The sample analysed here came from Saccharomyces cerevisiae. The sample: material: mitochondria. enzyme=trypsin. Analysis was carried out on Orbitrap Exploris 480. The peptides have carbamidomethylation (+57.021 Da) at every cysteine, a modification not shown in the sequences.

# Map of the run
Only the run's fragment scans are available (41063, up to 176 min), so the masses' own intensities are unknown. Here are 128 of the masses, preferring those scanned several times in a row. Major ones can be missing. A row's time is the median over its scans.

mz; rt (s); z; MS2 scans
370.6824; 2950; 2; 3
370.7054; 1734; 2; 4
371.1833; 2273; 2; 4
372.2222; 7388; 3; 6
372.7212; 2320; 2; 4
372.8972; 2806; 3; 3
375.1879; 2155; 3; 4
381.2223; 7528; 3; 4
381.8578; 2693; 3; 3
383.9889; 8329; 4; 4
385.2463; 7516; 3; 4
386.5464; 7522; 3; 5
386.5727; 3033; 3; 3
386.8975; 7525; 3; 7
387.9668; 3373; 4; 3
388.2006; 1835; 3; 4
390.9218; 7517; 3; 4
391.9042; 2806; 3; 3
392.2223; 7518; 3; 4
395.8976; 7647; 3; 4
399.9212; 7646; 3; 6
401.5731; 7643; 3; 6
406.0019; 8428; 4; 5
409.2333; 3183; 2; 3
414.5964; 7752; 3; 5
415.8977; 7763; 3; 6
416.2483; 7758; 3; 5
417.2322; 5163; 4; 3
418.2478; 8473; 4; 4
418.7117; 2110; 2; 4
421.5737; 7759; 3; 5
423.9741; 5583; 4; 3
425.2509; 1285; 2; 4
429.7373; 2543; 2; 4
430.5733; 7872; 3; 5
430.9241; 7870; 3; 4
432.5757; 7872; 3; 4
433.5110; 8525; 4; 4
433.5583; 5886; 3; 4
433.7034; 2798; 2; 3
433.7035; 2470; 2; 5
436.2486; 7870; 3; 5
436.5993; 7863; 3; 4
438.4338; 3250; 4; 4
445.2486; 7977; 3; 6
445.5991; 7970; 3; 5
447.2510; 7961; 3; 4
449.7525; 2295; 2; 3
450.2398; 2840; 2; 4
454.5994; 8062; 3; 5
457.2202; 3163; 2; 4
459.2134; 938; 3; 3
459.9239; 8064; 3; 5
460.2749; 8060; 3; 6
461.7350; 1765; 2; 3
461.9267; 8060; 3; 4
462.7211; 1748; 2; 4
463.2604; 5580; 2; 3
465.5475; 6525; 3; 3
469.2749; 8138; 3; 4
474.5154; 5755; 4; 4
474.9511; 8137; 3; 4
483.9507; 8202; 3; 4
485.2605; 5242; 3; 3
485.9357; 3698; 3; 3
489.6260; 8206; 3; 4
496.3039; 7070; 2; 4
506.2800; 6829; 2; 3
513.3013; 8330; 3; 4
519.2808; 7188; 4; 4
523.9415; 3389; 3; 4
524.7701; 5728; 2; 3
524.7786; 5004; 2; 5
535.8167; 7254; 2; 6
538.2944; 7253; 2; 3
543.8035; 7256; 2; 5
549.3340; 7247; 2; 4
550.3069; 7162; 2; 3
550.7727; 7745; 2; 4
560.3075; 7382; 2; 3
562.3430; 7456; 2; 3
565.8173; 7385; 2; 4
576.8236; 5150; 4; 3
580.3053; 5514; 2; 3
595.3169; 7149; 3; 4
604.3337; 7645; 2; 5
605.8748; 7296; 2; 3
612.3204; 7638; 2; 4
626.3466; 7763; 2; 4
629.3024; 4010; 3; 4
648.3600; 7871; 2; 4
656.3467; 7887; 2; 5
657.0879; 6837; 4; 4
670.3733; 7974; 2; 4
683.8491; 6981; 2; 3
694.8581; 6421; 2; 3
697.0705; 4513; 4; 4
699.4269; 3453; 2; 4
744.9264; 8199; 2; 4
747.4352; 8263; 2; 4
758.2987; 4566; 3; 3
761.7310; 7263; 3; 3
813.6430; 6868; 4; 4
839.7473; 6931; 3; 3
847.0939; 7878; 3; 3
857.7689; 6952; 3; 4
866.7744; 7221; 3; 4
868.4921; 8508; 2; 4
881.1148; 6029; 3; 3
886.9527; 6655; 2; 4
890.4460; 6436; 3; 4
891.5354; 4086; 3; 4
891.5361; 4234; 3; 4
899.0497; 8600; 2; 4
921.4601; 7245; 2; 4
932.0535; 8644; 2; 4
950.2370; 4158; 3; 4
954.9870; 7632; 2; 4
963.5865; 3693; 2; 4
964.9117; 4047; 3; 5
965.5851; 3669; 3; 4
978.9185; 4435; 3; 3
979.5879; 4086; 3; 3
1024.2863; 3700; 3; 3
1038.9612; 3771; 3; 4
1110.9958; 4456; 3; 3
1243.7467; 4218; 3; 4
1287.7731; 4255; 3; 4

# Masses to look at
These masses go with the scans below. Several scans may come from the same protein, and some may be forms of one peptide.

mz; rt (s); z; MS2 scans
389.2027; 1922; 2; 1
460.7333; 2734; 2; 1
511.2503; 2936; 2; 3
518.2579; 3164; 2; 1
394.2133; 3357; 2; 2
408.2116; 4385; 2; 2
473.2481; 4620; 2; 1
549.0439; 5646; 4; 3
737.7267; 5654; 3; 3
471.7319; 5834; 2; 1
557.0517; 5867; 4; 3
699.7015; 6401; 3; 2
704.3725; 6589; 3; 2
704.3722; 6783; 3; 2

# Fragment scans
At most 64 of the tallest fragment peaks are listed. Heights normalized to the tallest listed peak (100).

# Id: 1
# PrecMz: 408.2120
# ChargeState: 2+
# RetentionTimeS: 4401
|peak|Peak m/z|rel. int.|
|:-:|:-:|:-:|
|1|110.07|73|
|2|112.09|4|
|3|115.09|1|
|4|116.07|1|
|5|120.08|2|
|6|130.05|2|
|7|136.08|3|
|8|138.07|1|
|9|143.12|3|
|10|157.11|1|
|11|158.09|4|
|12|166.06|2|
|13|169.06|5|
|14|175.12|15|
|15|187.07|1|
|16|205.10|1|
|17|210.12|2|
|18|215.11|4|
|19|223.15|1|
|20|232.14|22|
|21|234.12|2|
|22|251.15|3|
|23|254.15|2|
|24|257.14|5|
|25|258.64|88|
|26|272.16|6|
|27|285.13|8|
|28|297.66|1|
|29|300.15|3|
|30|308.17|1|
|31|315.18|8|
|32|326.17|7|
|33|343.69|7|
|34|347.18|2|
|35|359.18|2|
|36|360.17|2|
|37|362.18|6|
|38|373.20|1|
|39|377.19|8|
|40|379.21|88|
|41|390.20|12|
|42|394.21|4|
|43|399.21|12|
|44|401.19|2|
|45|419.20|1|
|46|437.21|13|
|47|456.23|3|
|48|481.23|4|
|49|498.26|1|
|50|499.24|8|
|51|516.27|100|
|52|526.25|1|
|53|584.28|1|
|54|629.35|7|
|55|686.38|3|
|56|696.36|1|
Peaks accounted for: 175.12 -> y1 +R | 232.14 -> y2 +G | 379.21 -> y3 +F | 516.27 -> y4 +H | 258.64 -> y4 2+ | 629.35 -> y5 +L | 315.18 -> y5 2+ | 686.38 -> y6 +G | 343.69 -> y6 2+ | 130.05 -> b1 +(+27.99)-T | 187.07 -> b2 +G | 300.15 -> b3 +L | 437.21 -> b4 +H | 584.28 -> b5 +F | 157.11 -> y1-H2O | 158.09 -> y1-NH3 | 215.11 -> y2-NH3 | 362.18 -> y3-NH3 | 498.26 -> y4-H2O | 499.24 -> y4-NH3 | 169.06 -> b2-H2O | 419.20 -> b4-H2O | 272.16 -> a3 | 399.21 -> precursor-H2O 2+ | 205.10 -> internal-FG | 223.15 -> internal-LH-CO | 251.15 -> internal-LH | 257.14 -> internal-HF-CO | 285.13 -> internal-HF | 308.17 -> internal-GLH | 110.07 -> imm. H | 112.09 -> imm. R-NH3 | 120.08 -> imm. F
Sequences that fit:
1. (+27.99)-TGLHFGR | 0.90
Source protein: Cytochrome b-c1 complex subunit 10, mitochondrial (QCR10, P37299)

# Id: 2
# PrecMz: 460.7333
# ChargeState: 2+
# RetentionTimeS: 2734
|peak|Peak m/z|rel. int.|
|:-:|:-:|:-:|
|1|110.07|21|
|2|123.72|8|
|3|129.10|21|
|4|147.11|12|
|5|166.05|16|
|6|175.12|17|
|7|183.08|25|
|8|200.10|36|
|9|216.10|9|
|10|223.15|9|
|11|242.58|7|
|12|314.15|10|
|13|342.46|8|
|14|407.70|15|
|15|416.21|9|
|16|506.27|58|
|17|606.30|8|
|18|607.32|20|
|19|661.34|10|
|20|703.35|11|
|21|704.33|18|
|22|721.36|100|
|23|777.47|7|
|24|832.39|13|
Peaks accounted for: 175.12 -> y1 +R | 506.27 -> y4 +PSF | 607.32 -> y5 +T | 721.36 -> y6 +N | 200.10 -> b2 +AQ | 314.15 -> b3 +N | 703.35 -> y6-H2O | 704.33 -> y6-NH3 | 832.39 -> y7-NH3 | 416.21 -> y7-H2O 2+ | 183.08 -> b2-NH3 | 216.10 -> internal-NT
Sequences that fit:
1. AQNTPSFR | 0.99
Source protein: Protein SOV1, mitochondrial (SOV1, Q04748)

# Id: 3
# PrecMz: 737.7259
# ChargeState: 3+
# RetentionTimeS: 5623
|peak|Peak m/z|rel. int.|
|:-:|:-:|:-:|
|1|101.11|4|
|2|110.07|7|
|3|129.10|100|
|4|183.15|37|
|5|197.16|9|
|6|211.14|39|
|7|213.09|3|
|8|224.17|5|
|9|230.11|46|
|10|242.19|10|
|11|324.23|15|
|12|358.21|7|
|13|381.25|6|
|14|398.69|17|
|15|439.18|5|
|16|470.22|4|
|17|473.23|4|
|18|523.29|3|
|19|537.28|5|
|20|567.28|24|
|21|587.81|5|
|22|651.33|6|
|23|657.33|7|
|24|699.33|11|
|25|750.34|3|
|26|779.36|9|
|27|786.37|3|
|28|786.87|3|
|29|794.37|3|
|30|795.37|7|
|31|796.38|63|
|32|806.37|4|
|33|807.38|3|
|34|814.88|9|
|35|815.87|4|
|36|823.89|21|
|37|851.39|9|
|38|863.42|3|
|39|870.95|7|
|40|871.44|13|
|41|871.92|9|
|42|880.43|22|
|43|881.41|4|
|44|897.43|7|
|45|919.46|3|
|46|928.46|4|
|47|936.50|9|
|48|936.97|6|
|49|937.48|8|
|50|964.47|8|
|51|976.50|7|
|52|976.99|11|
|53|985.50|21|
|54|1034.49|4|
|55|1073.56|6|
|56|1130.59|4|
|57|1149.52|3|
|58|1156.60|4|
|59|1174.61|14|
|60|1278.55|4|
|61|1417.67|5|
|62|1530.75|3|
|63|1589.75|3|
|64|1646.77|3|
Peaks accounted for: 230.11 -> y2 +PN | 358.21 -> y3 +K | 473.23 -> y4 +D | 699.33 -> y6 +PE | 796.38 -> y7 +P | 398.69 -> y7 2+ | 897.43 -> y8 +T | 1034.49 -> y9 +H | 1149.52 -> y10 +D | 1278.55 -> y11 +E | 1589.75 -> y14 +PTL | 795.37 -> y14 2+ | 1646.77 -> y15 +G | 823.89 -> y15 2+ | 880.43 -> y16 2+ +L | 936.97 -> y17 2+ +L | 985.50 -> y18 2+ +P | 657.33 -> y18 3+ | 242.19 -> b2 +KI | 213.09 -> y2-NH3 | 779.36 -> y7-NH3 | 786.37 -> y14-H2O 2+ | 786.87 -> y14-NH3 2+ | 814.88 -> y15-H2O 2+ | 928.46 -> y17-NH3 2+ | 976.50 -> y18-H2O 2+ | 976.99 -> y18-NH3 2+ | 224.17 -> b2-H2O | 101.11 -> a1 | 183.15 -> internal-IP-CO | 211.14 -> internal-IP | 324.23 -> internal-IPL | 381.25 -> internal-PLLG | 439.18 -> internal-PPED | 470.22 -> internal-PEDK | 567.28 -> internal-PPEDK | 110.07 -> imm. H | 937.48 -> y17 2+ isotope
Sequences that fit:
1. KIPLLGPTLEDHTPPEDKPN | 0.99
Source protein: Cytochrome b-c1 complex subunit 10, mitochondrial (QCR10, P37299)

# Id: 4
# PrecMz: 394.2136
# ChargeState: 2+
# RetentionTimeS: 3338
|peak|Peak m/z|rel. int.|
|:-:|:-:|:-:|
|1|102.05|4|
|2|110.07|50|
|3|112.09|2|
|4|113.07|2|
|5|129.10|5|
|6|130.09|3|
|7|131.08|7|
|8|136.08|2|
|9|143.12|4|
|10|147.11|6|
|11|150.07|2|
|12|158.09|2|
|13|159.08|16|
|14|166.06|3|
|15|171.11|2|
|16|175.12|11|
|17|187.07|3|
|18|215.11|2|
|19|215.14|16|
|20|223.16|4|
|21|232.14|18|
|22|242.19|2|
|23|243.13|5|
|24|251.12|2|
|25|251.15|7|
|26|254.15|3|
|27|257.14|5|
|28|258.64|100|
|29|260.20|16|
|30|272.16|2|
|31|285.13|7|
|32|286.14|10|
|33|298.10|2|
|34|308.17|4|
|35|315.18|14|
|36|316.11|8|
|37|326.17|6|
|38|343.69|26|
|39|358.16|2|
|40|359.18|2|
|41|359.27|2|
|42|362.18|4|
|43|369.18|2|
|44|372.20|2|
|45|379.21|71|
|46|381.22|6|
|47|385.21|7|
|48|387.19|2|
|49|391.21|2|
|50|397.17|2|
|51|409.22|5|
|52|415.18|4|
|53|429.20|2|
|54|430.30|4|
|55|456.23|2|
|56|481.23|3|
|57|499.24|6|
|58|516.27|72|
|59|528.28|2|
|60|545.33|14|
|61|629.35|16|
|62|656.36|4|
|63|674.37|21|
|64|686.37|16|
Against scan 1, the neutral mass is about 28.00 Da lighter. The peaks in common include that scan's y2, y3, y4, y4 2+, y5, y5 2+, y6 and y6 2+. Shifted by that mass: that scan's b2 to 159.08, b3 to 272.16, b4 to 409.22.
Peaks accounted for: 175.12 -> y1 +R | 232.14 -> y2 +G | 379.21 -> y3 +F | 516.27 -> y4 +H | 258.64 -> y4 2+ | 629.35 -> y5 +L | 315.18 -> y5 2+ | 686.37 -> y6 +G | 343.69 -> y6 2+ | 159.08 -> b2 +TG | 272.16 -> b3 +L | 409.22 -> b4 +H | 158.09 -> y1-NH3 | 215.11 -> y2-NH3 | 362.18 -> y3-NH3 | 499.24 -> y4-NH3 | 254.15 -> b3-H2O | 391.21 -> b4-H2O | 131.08 -> a2 | 381.22 -> a4 | 385.21 -> precursor-H2O 2+ | 143.12 -> internal-GL-CO | 171.11 -> internal-GL | 223.16 -> internal-LH-CO | 251.15 -> internal-LH | 257.14 -> internal-HF-CO | 285.13 -> internal-HF | 308.17 -> internal-GLH | 110.07 -> imm. H | 112.09 -> imm. R-NH3
Sequences that fit:
1. TGLHFGR | 0.99
Source protein: Cytochrome b-c1 complex subunit 10, mitochondrial (QCR10, P37299)
Apparently also in the isolation window: LEDAVLK, charge 2, m/z 394.23; its peaks: 147.11 -> y1 | 243.13 -> b2 | 260.20 -> y2 | 358.16 -> b3 | 359.27 -> y3 | 429.20 -> b4 | 430.30 -> y4 | 545.33 -> y5 | 674.37 -> y6

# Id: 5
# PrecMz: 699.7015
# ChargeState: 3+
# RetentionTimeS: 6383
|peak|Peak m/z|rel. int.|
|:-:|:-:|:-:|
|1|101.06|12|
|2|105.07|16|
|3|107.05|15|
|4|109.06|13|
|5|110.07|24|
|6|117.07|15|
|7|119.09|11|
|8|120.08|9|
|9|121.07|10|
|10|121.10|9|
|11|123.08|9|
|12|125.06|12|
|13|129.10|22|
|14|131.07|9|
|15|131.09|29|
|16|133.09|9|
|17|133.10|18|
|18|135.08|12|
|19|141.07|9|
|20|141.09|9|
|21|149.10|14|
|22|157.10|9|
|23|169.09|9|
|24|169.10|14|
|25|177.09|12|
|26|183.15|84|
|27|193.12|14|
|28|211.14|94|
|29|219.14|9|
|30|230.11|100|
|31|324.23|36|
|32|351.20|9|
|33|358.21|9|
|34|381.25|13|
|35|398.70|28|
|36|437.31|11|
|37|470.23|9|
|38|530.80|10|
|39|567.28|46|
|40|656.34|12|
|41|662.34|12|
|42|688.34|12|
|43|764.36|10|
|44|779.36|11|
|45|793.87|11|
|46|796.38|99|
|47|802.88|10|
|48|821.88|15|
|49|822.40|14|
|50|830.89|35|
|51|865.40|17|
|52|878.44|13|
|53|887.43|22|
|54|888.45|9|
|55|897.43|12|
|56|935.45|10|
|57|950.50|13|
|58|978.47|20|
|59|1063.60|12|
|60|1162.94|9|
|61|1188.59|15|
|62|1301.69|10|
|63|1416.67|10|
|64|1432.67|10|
Peaks accounted for: 230.11 -> y2 +PN | 358.21 -> y3 +K | 796.38 -> y7 | 398.70 -> y7 2+ | 897.43 -> y8 +T | 830.89 -> y15 2+ | 887.43 -> y16 2+ +L | 211.14 -> b2 +IP | 324.23 -> b3 +L | 437.31 -> b4 +L | 1063.60 -> b10 | 1301.69 -> b12 +HT | 779.36 -> y7-NH3 | 793.87 -> y14-NH3 2+ | 821.88 -> y15-H2O 2+ | 878.44 -> y16-H2O 2+ | 935.45 -> y17-NH3 2+ | 183.15 -> a2 | 381.25 -> internal-PLLG | 470.23 -> internal-PEDK | 567.28 -> internal-PPEDK | 110.07 -> imm. H
Sequences that fit:
1. IPLLGPTLE(+14.02)DHTPPEDKPN | 0.25
2. IPLLGPTLED(+14.02)HTPPEDKPN | 0.10
Source protein: Cytochrome b-c1 complex subunit 10, mitochondrial (QCR10, P37299), if the peptide is right

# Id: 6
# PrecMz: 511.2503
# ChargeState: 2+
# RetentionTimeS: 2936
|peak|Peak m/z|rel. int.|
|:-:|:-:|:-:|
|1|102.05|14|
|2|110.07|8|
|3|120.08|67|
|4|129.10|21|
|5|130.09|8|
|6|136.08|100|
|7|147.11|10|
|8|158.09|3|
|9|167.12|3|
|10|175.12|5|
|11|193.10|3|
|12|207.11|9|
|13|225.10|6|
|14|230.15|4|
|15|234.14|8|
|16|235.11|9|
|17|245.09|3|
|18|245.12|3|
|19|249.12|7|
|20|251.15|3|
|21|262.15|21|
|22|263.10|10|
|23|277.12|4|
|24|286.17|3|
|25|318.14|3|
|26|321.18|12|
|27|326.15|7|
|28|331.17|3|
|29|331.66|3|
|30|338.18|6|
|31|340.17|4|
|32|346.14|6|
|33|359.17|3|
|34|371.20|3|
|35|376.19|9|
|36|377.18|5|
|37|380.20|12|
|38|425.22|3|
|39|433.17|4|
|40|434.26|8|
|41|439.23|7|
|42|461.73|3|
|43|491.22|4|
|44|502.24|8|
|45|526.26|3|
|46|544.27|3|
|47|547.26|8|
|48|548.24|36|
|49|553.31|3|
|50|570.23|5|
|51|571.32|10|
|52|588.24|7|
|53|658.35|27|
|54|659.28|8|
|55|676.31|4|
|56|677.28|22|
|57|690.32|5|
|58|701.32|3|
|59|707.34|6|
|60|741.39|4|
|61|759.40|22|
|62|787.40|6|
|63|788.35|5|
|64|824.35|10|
Peaks accounted for: 147.11 -> y1 +K | 234.14 -> y2 +S | 321.18 -> y3 +S | 434.26 -> y4 +L | 571.32 -> y5 +H | 286.17 -> y5 2+ | 658.35 -> y6 +S | 759.40 -> y7 +T | 380.20 -> y7 2+ | 461.73 -> y8 2+ +Y | 263.10 -> b2 +(+27.99)-AY | 588.24 -> b5 +TSH | 701.32 -> b6 +L | 788.35 -> b7 +S | 129.10 -> y1-H2O | 130.09 -> y1-NH3 | 553.31 -> y5-H2O | 741.39 -> y7-H2O | 371.20 -> y7-H2O 2+ | 245.09 -> b2-H2O | 346.14 -> b3-H2O | 433.17 -> b4-H2O | 570.23 -> b5-H2O | 235.11 -> a2 | 502.24 -> precursor-H2O 2+ | 225.10 -> internal-SH | 251.15 -> internal-HL | 326.15 -> internal-TSH | 338.18 -> internal-SHL | 439.23 -> internal-TSHL | 110.07 -> imm. H | 136.08 -> imm. Y
Sequences that fit:
1. (+27.99)-AYTSHLSSK | 0.85
Source protein: Cytochrome b-c1 complex subunit 10, mitochondrial (QCR10, P37299)

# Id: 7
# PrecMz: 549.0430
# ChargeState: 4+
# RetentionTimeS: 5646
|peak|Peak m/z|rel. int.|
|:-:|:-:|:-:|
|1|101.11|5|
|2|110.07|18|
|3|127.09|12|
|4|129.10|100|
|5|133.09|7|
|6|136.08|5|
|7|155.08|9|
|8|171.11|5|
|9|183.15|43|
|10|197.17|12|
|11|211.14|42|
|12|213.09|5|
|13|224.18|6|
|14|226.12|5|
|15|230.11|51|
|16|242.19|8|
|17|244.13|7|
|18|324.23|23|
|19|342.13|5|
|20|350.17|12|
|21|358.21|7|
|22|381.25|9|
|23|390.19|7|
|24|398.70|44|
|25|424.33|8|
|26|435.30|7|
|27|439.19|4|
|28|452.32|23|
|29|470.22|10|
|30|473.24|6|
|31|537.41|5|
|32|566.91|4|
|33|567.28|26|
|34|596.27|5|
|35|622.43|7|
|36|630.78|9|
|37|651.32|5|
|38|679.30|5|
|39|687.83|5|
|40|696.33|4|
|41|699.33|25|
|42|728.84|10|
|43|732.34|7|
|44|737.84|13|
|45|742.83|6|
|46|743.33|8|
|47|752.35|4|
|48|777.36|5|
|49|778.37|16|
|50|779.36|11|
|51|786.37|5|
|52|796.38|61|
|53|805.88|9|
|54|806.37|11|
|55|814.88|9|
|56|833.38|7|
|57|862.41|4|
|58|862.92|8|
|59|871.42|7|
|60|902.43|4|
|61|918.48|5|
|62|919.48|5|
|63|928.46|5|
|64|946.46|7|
Peaks accounted for: 230.11 -> y2 +PN | 358.21 -> y3 +K | 473.24 -> y4 +D | 699.33 -> y6 +PE | 350.17 -> y6 2+ | 796.38 -> y7 +P | 398.70 -> y7 2+ | 696.33 -> y12 2+ | 737.84 -> y13 2+ +T(-18.01) | 786.37 -> y14 2+ +P | 814.88 -> y15 2+ +G | 871.42 -> y16 2+ +L | 242.19 -> b2 +KI | 452.32 -> b4 +PL | 622.43 -> b6 +LG | 918.48 -> b17 2+ | 213.09 -> y2-NH3 | 778.37 -> y7-H2O | 779.36 -> y7-NH3 | 390.19 -> y7-NH3 2+ | 630.78 -> y11-H2O 2+ | 728.84 -> y13-H2O 2+ | 777.36 -> y14-H2O 2+ | 805.88 -> y15-H2O 2+ | 806.37 -> y15-NH3 2+ | 862.41 -> y16-H2O 2+ | 224.18 -> b2-H2O | 435.30 -> b4-NH3 | 101.11 -> a1 | 424.33 -> a4 | 127.09 -> internal-GP-CO | 155.08 -> internal-GP | 171.11 -> internal-LG | 183.15 -> internal-IP-CO | 211.14 -> internal-IP | 244.13 -> internal-DK | 324.23 -> internal-IPL | 342.13 -> internal-PED | 381.25 -> internal-PLLG | 439.19 -> internal-PPED | 470.22 -> internal-PEDK | 567.28 -> internal-PPEDK | 110.07 -> imm. H | 862.92 -> y16-H2O 2+ isotope
Sequences that fit:
1. KIPLLGPT(-18.01)LEDHTPPEDKPN | 0.35
2. KIPLLGPTLED(-18.01)HTPPEDKPN | 0.25
3. KIPLLGPTLEDHT(-18.01)PPEDKPN | 0.15
4. KIPLLGPTLE(-18.01)DHTPPEDKPN | 0.10
Source protein: Cytochrome b-c1 complex subunit 10, mitochondrial (QCR10, P37299)

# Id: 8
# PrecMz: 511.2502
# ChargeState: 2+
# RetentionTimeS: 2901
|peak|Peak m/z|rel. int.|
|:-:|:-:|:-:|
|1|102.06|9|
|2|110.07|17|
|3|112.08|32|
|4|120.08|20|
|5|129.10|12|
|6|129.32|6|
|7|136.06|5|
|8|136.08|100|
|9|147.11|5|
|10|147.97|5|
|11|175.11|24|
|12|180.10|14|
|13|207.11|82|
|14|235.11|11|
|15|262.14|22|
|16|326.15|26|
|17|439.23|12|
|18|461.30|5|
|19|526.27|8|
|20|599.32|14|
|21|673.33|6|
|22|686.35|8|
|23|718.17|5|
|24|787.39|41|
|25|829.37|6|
Peaks accounted for: 147.11 -> y1 +K | 262.14 -> y2 +S(+27.99) | 599.32 -> y5 +HLS | 686.35 -> y6 +S | 787.39 -> y7 +T | 235.11 -> b2 +AY | 673.33 -> b6 | 129.10 -> y1-H2O | 207.11 -> a2 | 326.15 -> internal-TSH | 110.07 -> imm. H | 136.08 -> imm. Y
Sequences that fit:
1. AYTSHLSS(+27.99)K | 0.75
2. AYTSHLSSK(+27.99) | 0.10
Source protein: Cytochrome b-c1 complex subunit 10, mitochondrial (QCR10, P37299)

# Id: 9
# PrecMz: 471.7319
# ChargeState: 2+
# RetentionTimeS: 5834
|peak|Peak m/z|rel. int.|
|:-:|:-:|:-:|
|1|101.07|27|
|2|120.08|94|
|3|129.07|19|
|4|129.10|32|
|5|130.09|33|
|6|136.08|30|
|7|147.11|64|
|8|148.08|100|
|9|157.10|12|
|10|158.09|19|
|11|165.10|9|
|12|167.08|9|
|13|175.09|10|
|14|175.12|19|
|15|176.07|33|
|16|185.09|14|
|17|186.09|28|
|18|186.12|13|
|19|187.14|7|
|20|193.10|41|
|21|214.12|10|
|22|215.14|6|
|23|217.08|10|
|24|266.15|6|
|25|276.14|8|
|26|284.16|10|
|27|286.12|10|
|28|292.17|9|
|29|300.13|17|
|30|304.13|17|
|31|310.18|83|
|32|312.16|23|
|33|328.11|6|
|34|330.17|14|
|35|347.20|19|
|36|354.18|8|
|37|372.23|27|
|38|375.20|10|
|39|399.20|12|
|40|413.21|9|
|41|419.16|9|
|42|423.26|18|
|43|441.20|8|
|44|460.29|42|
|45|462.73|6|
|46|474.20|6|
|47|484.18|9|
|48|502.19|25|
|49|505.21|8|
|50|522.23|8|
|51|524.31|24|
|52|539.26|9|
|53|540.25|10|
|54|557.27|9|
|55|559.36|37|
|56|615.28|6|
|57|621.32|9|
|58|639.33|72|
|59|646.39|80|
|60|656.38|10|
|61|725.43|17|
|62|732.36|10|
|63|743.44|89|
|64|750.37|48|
Peaks accounted for: 147.11 -> y1 +K | 310.18 -> y2 +Y | 423.26 -> y3 +L | 524.31 -> y4 +T | 639.33 -> y5 +D | 176.07 -> b1 +(+27.99)-F | 304.13 -> b2 +Q | 419.16 -> b3 +D | 129.10 -> y1-H2O | 130.09 -> y1-NH3 | 292.17 -> y2-H2O | 621.32 -> y5-H2O | 750.37 -> y6-NH3 | 375.20 -> y6-H2O 2+ | 286.12 -> b2-H2O | 502.19 -> b4-H2O | 615.28 -> b5-H2O | 148.08 -> a1 | 276.14 -> a2 | 462.73 -> precursor-H2O 2+ | 187.14 -> internal-TL-CO | 215.14 -> internal-TL | 217.08 -> internal-DT | 312.16 -> internal-DTL-H2O | 330.17 -> internal-DTL | 101.07 -> imm. Q | 120.08 -> imm. F | 136.08 -> imm. Y
Sequences that fit:
1. (+27.99)-FQDTLYK | 0.90
Source protein: Cytochrome b-c1 complex subunit 10, mitochondrial (QCR10, P37299)

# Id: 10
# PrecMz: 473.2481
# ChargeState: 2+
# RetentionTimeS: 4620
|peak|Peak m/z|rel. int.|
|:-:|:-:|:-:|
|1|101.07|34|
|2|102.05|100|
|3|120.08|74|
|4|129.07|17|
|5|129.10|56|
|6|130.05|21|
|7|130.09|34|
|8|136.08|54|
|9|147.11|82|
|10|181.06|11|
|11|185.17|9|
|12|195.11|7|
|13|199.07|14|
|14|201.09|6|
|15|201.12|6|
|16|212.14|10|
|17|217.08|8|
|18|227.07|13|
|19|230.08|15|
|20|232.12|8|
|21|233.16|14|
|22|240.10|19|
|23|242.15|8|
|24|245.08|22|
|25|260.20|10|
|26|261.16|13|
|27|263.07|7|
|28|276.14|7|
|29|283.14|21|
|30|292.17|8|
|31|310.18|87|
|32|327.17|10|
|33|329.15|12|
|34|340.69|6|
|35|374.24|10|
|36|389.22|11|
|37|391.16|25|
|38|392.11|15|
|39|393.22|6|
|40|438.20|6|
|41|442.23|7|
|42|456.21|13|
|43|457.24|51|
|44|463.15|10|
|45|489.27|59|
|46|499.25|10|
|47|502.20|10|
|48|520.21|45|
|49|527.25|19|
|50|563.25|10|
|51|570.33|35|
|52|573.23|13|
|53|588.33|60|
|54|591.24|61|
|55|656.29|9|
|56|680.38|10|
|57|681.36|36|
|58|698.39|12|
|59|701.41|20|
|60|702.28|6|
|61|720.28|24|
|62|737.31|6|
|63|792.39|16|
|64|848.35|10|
Peaks accounted for: 147.11 -> y1 +K | 260.20 -> y2 +L | 374.24 -> y3 +N | 489.27 -> y4 +D | 588.33 -> y5 +V | 701.41 -> y6 +L | 245.08 -> b2 +ED | 129.10 -> y1-H2O | 130.09 -> y1-NH3 | 570.33 -> y5-H2O | 227.07 -> b2-H2O | 102.05 -> a1 | 217.08 -> a2 | 329.15 -> internal-VDN | 442.23 -> internal-LVDN
Sequences that fit:
1. EDLVDNLK | 0.99
Source protein: Mitochondrial distribution and morphology protein 38 (MDM38, Q08179)

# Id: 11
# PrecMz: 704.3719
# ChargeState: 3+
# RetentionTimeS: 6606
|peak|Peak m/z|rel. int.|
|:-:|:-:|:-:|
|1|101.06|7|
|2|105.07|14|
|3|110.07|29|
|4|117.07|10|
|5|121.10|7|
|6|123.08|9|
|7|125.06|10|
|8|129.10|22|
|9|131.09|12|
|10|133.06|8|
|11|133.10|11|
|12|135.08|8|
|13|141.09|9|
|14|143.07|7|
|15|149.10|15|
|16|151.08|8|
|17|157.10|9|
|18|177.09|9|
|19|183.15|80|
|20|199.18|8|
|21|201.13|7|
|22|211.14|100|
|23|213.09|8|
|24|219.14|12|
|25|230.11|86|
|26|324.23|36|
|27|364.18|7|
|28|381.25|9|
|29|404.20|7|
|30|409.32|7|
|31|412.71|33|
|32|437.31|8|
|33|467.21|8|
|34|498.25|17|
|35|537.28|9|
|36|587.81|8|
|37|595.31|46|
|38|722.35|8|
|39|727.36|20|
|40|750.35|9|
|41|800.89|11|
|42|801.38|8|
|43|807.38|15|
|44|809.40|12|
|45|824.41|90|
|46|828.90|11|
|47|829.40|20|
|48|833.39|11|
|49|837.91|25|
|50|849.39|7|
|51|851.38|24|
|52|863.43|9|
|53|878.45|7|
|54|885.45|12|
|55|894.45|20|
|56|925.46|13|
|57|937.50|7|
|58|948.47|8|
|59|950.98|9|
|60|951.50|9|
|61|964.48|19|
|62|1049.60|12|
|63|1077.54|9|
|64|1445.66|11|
Peaks accounted for: nothing assigned
Sequences that fit: no reliable match

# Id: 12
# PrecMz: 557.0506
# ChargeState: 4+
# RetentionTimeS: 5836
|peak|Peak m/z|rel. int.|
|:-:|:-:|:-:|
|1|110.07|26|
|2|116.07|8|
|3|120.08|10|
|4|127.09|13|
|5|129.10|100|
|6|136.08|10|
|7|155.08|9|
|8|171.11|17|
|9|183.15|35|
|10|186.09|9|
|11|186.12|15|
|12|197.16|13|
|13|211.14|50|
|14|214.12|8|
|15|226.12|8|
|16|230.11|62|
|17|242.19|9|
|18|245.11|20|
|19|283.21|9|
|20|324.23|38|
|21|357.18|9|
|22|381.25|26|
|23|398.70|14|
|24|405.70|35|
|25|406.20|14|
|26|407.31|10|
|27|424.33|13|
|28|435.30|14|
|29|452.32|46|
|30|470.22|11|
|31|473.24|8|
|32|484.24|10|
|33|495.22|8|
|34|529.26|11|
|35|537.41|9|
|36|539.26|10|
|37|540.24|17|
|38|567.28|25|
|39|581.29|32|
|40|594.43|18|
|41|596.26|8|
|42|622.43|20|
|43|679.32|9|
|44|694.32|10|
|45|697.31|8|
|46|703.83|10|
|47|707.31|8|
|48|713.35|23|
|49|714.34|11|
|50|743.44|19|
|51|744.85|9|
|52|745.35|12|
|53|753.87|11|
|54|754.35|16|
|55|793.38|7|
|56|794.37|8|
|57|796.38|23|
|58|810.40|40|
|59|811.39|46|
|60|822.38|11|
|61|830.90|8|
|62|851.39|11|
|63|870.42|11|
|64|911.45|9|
Compared with scan 3, the neutral mass is about 14.02 Da heavier. The peaks in common include that scan's b2, y2 and y4. Shifted by that mass, divided by the ion's charge: scan 3's y6 to 713.35, y7 to 810.40, y7 2+ to 405.70, y8 to 911.45, y15 2+ to 830.90.
Peaks accounted for: 230.11 -> y2 +PN | 473.24 -> y4 +DK | 713.35 -> y6 +PE(+14.02) | 357.18 -> y6 2+ | 810.40 -> y7 +P | 405.70 -> y7 2+ | 911.45 -> y8 +T | 753.87 -> y13 2+ | 830.90 -> y15 2+ +GP | 242.19 -> b2 +KI | 452.32 -> b4 +PL | 283.21 -> b5 2+ +L | 622.43 -> b6 +G | 793.38 -> y7-NH3 | 694.32 -> y12-H2O 2+ | 744.85 -> y13-H2O 2+ | 745.35 -> y13-NH3 2+ | 822.38 -> y15-NH3 2+ | 435.30 -> b4-NH3 | 424.33 -> a4 | 594.43 -> a6 | 324.23 -> internal-IPL | 381.25 -> internal-PLLG | 484.24 -> internal-PE(+14.02)DK | 495.22 -> internal-LEDH | 110.07 -> imm. H
Sequences that fit:
1. KIPLLGPTLEDHTPPE(+14.02)DKPN | 0.80
2. KIPLLGPTLEDHTPPED(+14.02)KPN | 0.10
Source protein: Cytochrome b-c1 complex subunit 10, mitochondrial (QCR10, P37299)

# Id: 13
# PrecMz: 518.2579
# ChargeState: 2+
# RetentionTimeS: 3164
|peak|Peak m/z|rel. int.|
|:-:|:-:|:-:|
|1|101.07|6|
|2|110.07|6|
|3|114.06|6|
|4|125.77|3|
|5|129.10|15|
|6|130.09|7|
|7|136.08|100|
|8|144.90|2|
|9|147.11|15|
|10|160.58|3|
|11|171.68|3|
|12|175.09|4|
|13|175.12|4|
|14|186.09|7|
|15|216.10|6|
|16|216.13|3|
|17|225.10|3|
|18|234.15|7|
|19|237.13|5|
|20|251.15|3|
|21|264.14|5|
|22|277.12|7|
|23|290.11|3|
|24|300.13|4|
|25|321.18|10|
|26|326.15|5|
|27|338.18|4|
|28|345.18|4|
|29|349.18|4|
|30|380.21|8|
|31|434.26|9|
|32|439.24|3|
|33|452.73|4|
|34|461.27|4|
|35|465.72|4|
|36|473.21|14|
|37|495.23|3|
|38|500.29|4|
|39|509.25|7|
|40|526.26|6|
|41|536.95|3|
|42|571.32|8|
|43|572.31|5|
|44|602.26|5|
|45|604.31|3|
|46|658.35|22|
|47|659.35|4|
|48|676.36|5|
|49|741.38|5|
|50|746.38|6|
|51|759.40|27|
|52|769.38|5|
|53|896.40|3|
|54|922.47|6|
Compared with scan 6, the neutral mass is about 14.02 Da heavier. Recurring here: scan 6's y1, y2, y3, y4, y5, y6, y7 and y7 2+. Moved by the same mass: scan 6's b2 to 277.12, b5 to 602.26.
Peaks accounted for: 147.11 -> y1 +K | 234.15 -> y2 +S | 321.18 -> y3 +S | 434.26 -> y4 +L | 571.32 -> y5 +H | 658.35 -> y6 +S | 759.40 -> y7 +T | 380.21 -> y7 2+ | 922.47 -> y8 +Y | 114.06 -> b1 +(+42.01)-A | 277.12 -> b2 +Y | 602.26 -> b5 +TSH | 129.10 -> y1-H2O | 130.09 -> y1-NH3 | 216.13 -> y2-H2O | 741.38 -> y7-H2O | 452.73 -> y8-H2O 2+ | 509.25 -> precursor-H2O 2+ | 225.10 -> internal-SH | 251.15 -> internal-HL | 326.15 -> internal-TSH | 338.18 -> internal-SHL | 110.07 -> imm. H | 136.08 -> imm. Y
Sequences that fit:
1. (+42.01)-AYTSHLSSK | 0.99
Source protein: Cytochrome b-c1 complex subunit 10, mitochondrial (QCR10, P37299)

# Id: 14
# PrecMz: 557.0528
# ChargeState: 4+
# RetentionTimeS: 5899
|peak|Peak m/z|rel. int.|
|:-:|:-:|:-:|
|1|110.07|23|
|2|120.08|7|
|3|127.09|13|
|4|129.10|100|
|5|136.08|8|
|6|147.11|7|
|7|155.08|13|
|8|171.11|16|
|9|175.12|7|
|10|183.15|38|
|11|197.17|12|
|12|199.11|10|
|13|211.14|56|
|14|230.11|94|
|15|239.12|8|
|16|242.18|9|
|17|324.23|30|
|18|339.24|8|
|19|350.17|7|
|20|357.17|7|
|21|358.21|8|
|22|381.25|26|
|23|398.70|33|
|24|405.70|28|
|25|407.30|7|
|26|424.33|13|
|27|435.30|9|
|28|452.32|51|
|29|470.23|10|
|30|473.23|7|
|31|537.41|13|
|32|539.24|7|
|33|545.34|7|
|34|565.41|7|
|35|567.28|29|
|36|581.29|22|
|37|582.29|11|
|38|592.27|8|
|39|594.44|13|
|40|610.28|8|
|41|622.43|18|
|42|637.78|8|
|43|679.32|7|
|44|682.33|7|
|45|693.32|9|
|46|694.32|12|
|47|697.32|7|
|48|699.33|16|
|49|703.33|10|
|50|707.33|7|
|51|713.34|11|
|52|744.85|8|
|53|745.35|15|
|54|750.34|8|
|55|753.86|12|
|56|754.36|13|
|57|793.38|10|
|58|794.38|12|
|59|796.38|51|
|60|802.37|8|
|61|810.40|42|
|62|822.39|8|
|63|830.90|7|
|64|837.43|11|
Peaks accounted for: 230.11 -> y2 +PN | 358.21 -> y3 +K | 473.23 -> y4 +D | 699.33 -> y6 +PE | 350.17 -> y6 2+ | 796.38 -> y7 +P | 398.70 -> y7 2+ | 703.33 -> y12 2+ | 753.86 -> y13 2+ +T | 830.90 -> y15 2+ +GP | 242.18 -> b2 +KI | 339.24 -> b3 +P | 452.32 -> b4 +L | 565.41 -> b5 +L | 622.43 -> b6 +G | 637.78 -> y11-H2O 2+ | 694.32 -> y12-H2O 2+ | 744.85 -> y13-H2O 2+ | 793.38 -> y14-H2O 2+ | 435.30 -> b4-NH3 | 424.33 -> a4 | 537.41 -> a5 | 594.44 -> a6 | 324.23 -> internal-IPL | 381.25 -> internal-PLLG | 470.23 -> internal-PEDK | 567.28 -> internal-PPEDK | 707.33 -> internal-PTLE(+14.02)DH | 110.07 -> imm. H | 754.36 -> y13 2+ isotope
Sequences that fit:
1. KIPLLGPTLE(+14.02)DHTPPEDKPN | 0.30
2. KIPLLGPTLEDHTPPE(+14.02)DKPN | 0.30
3. KIPLLGPTLED(+14.02)HTPPEDKPN | 0.15
4. KIPLLGPTLEDHTPPED(+14.02)KPN | 0.05
Source protein: Cytochrome b-c1 complex subunit 10, mitochondrial (QCR10, P37299)

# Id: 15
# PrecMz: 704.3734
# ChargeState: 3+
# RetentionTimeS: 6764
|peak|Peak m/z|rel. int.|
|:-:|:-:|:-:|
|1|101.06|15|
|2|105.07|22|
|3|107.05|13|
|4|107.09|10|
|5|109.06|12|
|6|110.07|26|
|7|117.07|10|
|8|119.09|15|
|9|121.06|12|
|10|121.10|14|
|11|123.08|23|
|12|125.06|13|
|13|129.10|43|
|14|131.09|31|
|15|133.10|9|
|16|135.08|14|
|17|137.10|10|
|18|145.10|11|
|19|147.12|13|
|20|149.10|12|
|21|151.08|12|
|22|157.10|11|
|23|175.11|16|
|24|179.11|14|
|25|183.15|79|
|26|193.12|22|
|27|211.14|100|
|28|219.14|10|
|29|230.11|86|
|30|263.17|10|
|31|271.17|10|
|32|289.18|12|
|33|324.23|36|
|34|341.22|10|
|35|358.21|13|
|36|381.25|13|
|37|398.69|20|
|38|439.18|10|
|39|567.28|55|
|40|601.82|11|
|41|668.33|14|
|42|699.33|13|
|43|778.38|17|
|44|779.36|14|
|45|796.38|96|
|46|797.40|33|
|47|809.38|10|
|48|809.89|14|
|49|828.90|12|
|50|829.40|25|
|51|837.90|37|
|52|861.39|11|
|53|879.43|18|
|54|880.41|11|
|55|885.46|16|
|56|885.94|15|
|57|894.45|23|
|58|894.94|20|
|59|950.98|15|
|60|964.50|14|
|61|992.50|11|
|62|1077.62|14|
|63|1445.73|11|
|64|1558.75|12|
Peaks accounted for: nothing assigned
Sequences that fit: no reliable match

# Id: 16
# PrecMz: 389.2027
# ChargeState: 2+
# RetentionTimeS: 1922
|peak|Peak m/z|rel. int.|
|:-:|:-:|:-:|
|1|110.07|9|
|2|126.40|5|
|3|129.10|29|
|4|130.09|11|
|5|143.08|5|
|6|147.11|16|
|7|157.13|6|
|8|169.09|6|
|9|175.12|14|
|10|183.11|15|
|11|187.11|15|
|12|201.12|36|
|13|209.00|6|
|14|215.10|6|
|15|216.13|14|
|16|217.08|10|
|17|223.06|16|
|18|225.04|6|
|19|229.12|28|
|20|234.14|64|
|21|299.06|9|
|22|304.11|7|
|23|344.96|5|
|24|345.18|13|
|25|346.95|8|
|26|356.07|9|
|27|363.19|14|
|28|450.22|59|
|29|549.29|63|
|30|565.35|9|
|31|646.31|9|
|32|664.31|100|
Peaks accounted for: 147.11 -> y1 +K | 234.14 -> y2 +S | 363.19 -> y3 +E | 450.22 -> y4 +S | 549.29 -> y5 +V | 664.31 -> y6 +D | 229.12 -> b2 +LD | 129.10 -> y1-H2O | 130.09 -> y1-NH3 | 216.13 -> y2-H2O | 345.18 -> y3-H2O | 646.31 -> y6-H2O | 201.12 -> a2 | 187.11 -> internal-VS | 215.10 -> internal-DV | 217.08 -> internal-SE | 304.11 -> internal-SES
Sequences that fit:
1. LDVSESK | 0.99
Source protein: Mitochondrial distribution and morphology protein 38 (MDM38, Q08179)

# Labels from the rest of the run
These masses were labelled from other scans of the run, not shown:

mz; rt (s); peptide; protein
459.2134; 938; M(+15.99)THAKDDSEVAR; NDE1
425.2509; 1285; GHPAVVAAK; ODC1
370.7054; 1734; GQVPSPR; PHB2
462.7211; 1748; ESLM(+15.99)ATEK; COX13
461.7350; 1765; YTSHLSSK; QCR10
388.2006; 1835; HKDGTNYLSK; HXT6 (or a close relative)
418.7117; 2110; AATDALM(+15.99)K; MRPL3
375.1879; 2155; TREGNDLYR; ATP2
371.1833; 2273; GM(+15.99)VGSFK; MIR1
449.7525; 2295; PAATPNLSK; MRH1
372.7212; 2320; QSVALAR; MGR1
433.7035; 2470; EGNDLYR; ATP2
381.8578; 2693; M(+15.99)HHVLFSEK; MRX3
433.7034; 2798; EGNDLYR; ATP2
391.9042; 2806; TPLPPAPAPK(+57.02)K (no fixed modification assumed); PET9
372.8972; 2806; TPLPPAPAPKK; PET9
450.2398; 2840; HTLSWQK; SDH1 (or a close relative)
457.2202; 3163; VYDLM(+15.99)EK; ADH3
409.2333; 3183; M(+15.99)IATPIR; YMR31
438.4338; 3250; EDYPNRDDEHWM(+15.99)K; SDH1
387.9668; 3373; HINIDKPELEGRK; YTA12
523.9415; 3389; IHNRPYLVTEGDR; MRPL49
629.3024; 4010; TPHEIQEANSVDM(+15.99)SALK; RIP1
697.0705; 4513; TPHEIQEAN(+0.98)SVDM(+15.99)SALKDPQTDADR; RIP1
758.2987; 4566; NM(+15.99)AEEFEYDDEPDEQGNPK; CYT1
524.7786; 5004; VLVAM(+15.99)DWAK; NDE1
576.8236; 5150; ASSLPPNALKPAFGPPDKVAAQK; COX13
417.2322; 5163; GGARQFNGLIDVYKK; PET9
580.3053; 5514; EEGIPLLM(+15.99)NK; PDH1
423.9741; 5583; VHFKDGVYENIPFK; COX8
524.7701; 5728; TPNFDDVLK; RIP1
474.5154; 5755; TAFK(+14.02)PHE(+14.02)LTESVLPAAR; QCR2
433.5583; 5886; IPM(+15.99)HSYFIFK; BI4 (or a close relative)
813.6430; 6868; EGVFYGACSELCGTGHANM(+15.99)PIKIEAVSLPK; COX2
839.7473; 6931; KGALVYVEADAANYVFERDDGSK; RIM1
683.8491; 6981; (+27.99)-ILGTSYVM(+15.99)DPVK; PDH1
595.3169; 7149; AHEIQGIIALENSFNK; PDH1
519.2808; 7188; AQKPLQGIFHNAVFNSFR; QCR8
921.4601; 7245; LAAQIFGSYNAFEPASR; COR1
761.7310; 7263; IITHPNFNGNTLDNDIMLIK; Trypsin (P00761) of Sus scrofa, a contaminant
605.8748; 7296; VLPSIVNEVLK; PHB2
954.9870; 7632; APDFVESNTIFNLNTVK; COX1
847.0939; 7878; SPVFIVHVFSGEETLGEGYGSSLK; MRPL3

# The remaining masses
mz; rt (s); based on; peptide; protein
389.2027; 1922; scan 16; LDVSESK; MDM38
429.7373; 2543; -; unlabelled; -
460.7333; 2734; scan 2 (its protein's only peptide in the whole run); AQNTPSFR; SOV1 (rests on one peptide)
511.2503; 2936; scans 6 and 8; (+27.99)-AYTSHLSSK; QCR10
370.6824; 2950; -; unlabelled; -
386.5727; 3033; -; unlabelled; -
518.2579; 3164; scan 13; (+42.01)-AYTSHLSSK; QCR10
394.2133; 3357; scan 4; TGLHFGR; QCR10
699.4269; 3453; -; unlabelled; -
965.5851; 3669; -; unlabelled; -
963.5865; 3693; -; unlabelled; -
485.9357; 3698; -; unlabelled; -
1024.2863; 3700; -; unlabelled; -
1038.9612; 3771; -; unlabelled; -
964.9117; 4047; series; probably a PEG-type polymer or detergent, in a series 44.026 Da apart in neutral mass; -
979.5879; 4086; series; probably a PEG-type polymer or detergent, in a series 44.026 Da apart in neutral mass; -
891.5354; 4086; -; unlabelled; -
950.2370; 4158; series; probably a PEG-type polymer or detergent, in a series 44.026 Da apart in neutral mass; -
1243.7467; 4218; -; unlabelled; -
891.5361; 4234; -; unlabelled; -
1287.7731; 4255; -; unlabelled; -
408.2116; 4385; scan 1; (+27.99)-TGLHFGR; QCR10
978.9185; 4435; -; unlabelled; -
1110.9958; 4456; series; probably a PEG-type polymer or detergent, in a series 44.026 Da apart in neutral mass; -
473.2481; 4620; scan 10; EDLVDNLK; MDM38
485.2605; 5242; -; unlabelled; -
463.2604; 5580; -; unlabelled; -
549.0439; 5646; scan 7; KIPLLGPT(-18.01)LEDHTPPEDKPN (site uncertain); QCR10
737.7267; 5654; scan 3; KIPLLGPTLEDHTPPEDKPN; QCR10
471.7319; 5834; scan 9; (+27.99)-FQDTLYK; QCR10
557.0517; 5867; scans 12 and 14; KIPLLGPTLEDHTPPE(+14.02)DKPN (site uncertain); QCR10
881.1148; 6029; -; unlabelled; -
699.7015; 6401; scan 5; IPLLGPTLE(+14.02)DHTPPEDKPN (only a guess); QCR10, if the peptide is right
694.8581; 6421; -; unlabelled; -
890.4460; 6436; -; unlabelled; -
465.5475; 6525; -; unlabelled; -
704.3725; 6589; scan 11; unlabelled; -
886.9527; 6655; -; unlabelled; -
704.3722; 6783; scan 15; unlabelled; -
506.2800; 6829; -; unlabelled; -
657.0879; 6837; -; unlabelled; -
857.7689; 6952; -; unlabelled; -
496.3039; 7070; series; probably a PEG-type polymer or detergent, in a series 44.026 Da apart in neutral mass; -
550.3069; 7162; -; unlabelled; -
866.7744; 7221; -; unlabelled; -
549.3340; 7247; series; probably a PEG-type polymer or detergent, in a series 44.026 Da apart in neutral mass; -
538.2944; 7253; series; probably a PEG-type polymer or detergent, in a series 44.026 Da apart in neutral mass; -
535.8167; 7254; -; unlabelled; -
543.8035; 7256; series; probably a PEG-type polymer or detergent, in a series 44.026 Da apart in neutral mass; -
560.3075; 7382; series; probably a PEG-type polymer or detergent, in a series 44.026 Da apart in neutral mass; -
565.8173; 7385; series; probably a PEG-type polymer or detergent, in a series 44.026 Da apart in neutral mass; -
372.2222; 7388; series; probably a PEG-type polymer or detergent, in a series 44.026 Da apart in neutral mass; -
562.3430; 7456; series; probably a PEG-type polymer or detergent, in a series 44.026 Da apart in neutral mass; -
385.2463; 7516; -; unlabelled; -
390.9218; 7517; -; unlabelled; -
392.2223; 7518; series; probably a PEG-type polymer or detergent, in a series 44.026 Da apart in neutral mass; -
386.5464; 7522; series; probably a PEG-type polymer or detergent, in a series 44.026 Da apart in neutral mass; -
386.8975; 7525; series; probably a PEG-type polymer or detergent, in a series 44.026 Da apart in neutral mass; -
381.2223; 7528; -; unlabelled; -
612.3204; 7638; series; probably a PEG-type polymer or detergent, in a series 44.026 Da apart in neutral mass; -
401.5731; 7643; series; probably a PEG-type polymer or detergent, in a series 44.026 Da apart in neutral mass; -
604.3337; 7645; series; probably a PEG-type polymer or detergent, in a series 44.026 Da apart in neutral mass; -
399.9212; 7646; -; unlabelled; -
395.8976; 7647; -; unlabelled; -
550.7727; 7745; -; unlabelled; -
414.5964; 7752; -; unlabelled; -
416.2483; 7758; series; probably a PEG-type polymer or detergent, in a series 44.026 Da apart in neutral mass; -
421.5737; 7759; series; probably a PEG-type polymer or detergent, in a series 44.026 Da apart in neutral mass; -
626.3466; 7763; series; probably a PEG-type polymer or detergent, in a series 44.026 Da apart in neutral mass; -
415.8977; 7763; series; probably a PEG-type polymer or detergent, in a series 44.026 Da apart in neutral mass; -
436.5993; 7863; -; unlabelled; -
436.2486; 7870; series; probably a PEG-type polymer or detergent, in a series 44.026 Da apart in neutral mass; -
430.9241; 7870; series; probably a PEG-type polymer or detergent, in a series 44.026 Da apart in neutral mass; -
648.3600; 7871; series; probably a PEG-type polymer or detergent, in a series 44.026 Da apart in neutral mass; -
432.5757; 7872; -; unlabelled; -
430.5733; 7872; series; probably a PEG-type polymer or detergent, in a series 44.026 Da apart in neutral mass; -
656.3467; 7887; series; probably a PEG-type polymer or detergent, in a series 44.026 Da apart in neutral mass; -
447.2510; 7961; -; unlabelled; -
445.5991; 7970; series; probably a PEG-type polymer or detergent, in a series 44.026 Da apart in neutral mass; -
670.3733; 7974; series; probably a PEG-type polymer or detergent, in a series 44.026 Da apart in neutral mass; -
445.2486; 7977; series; probably a PEG-type polymer or detergent, in a series 44.026 Da apart in neutral mass; -
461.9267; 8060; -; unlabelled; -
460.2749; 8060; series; probably a PEG-type polymer or detergent, in a series 44.026 Da apart in neutral mass; -
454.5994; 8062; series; probably a PEG-type polymer or detergent, in a series 44.026 Da apart in neutral mass; -
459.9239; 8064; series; probably a PEG-type polymer or detergent, in a series 44.026 Da apart in neutral mass; -
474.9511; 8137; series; probably a PEG-type polymer or detergent, in a series 44.026 Da apart in neutral mass; -
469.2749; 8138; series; probably a PEG-type polymer or detergent, in a series 44.026 Da apart in neutral mass; -
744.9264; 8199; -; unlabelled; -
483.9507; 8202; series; probably a PEG-type polymer or detergent, in a series 44.026 Da apart in neutral mass; -
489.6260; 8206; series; probably a PEG-type polymer or detergent, in a series 44.026 Da apart in neutral mass; -
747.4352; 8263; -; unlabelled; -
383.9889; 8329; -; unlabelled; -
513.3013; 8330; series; probably a PEG-type polymer or detergent, in a series 44.026 Da apart in neutral mass; -
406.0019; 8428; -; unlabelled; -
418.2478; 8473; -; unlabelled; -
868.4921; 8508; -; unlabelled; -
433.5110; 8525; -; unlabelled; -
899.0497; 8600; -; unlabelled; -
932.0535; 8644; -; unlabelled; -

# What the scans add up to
- Scans 1, 3, 4, 6, 7, 8, 9, 12, 13 and 14: 4 peptides of Cytochrome b-c1 complex subunit 10, mitochondrial (QCR10, P37299). These scans cover residues 2-17 and 51-77 of its 77 residues. Scan 5 may belong here too.
- Scans 10 and 16: 2 peptides of Mitochondrial distribution and morphology protein 38 (MDM38, Q08179). These scans cover residues 328-335 and 412-418 of its 573 residues.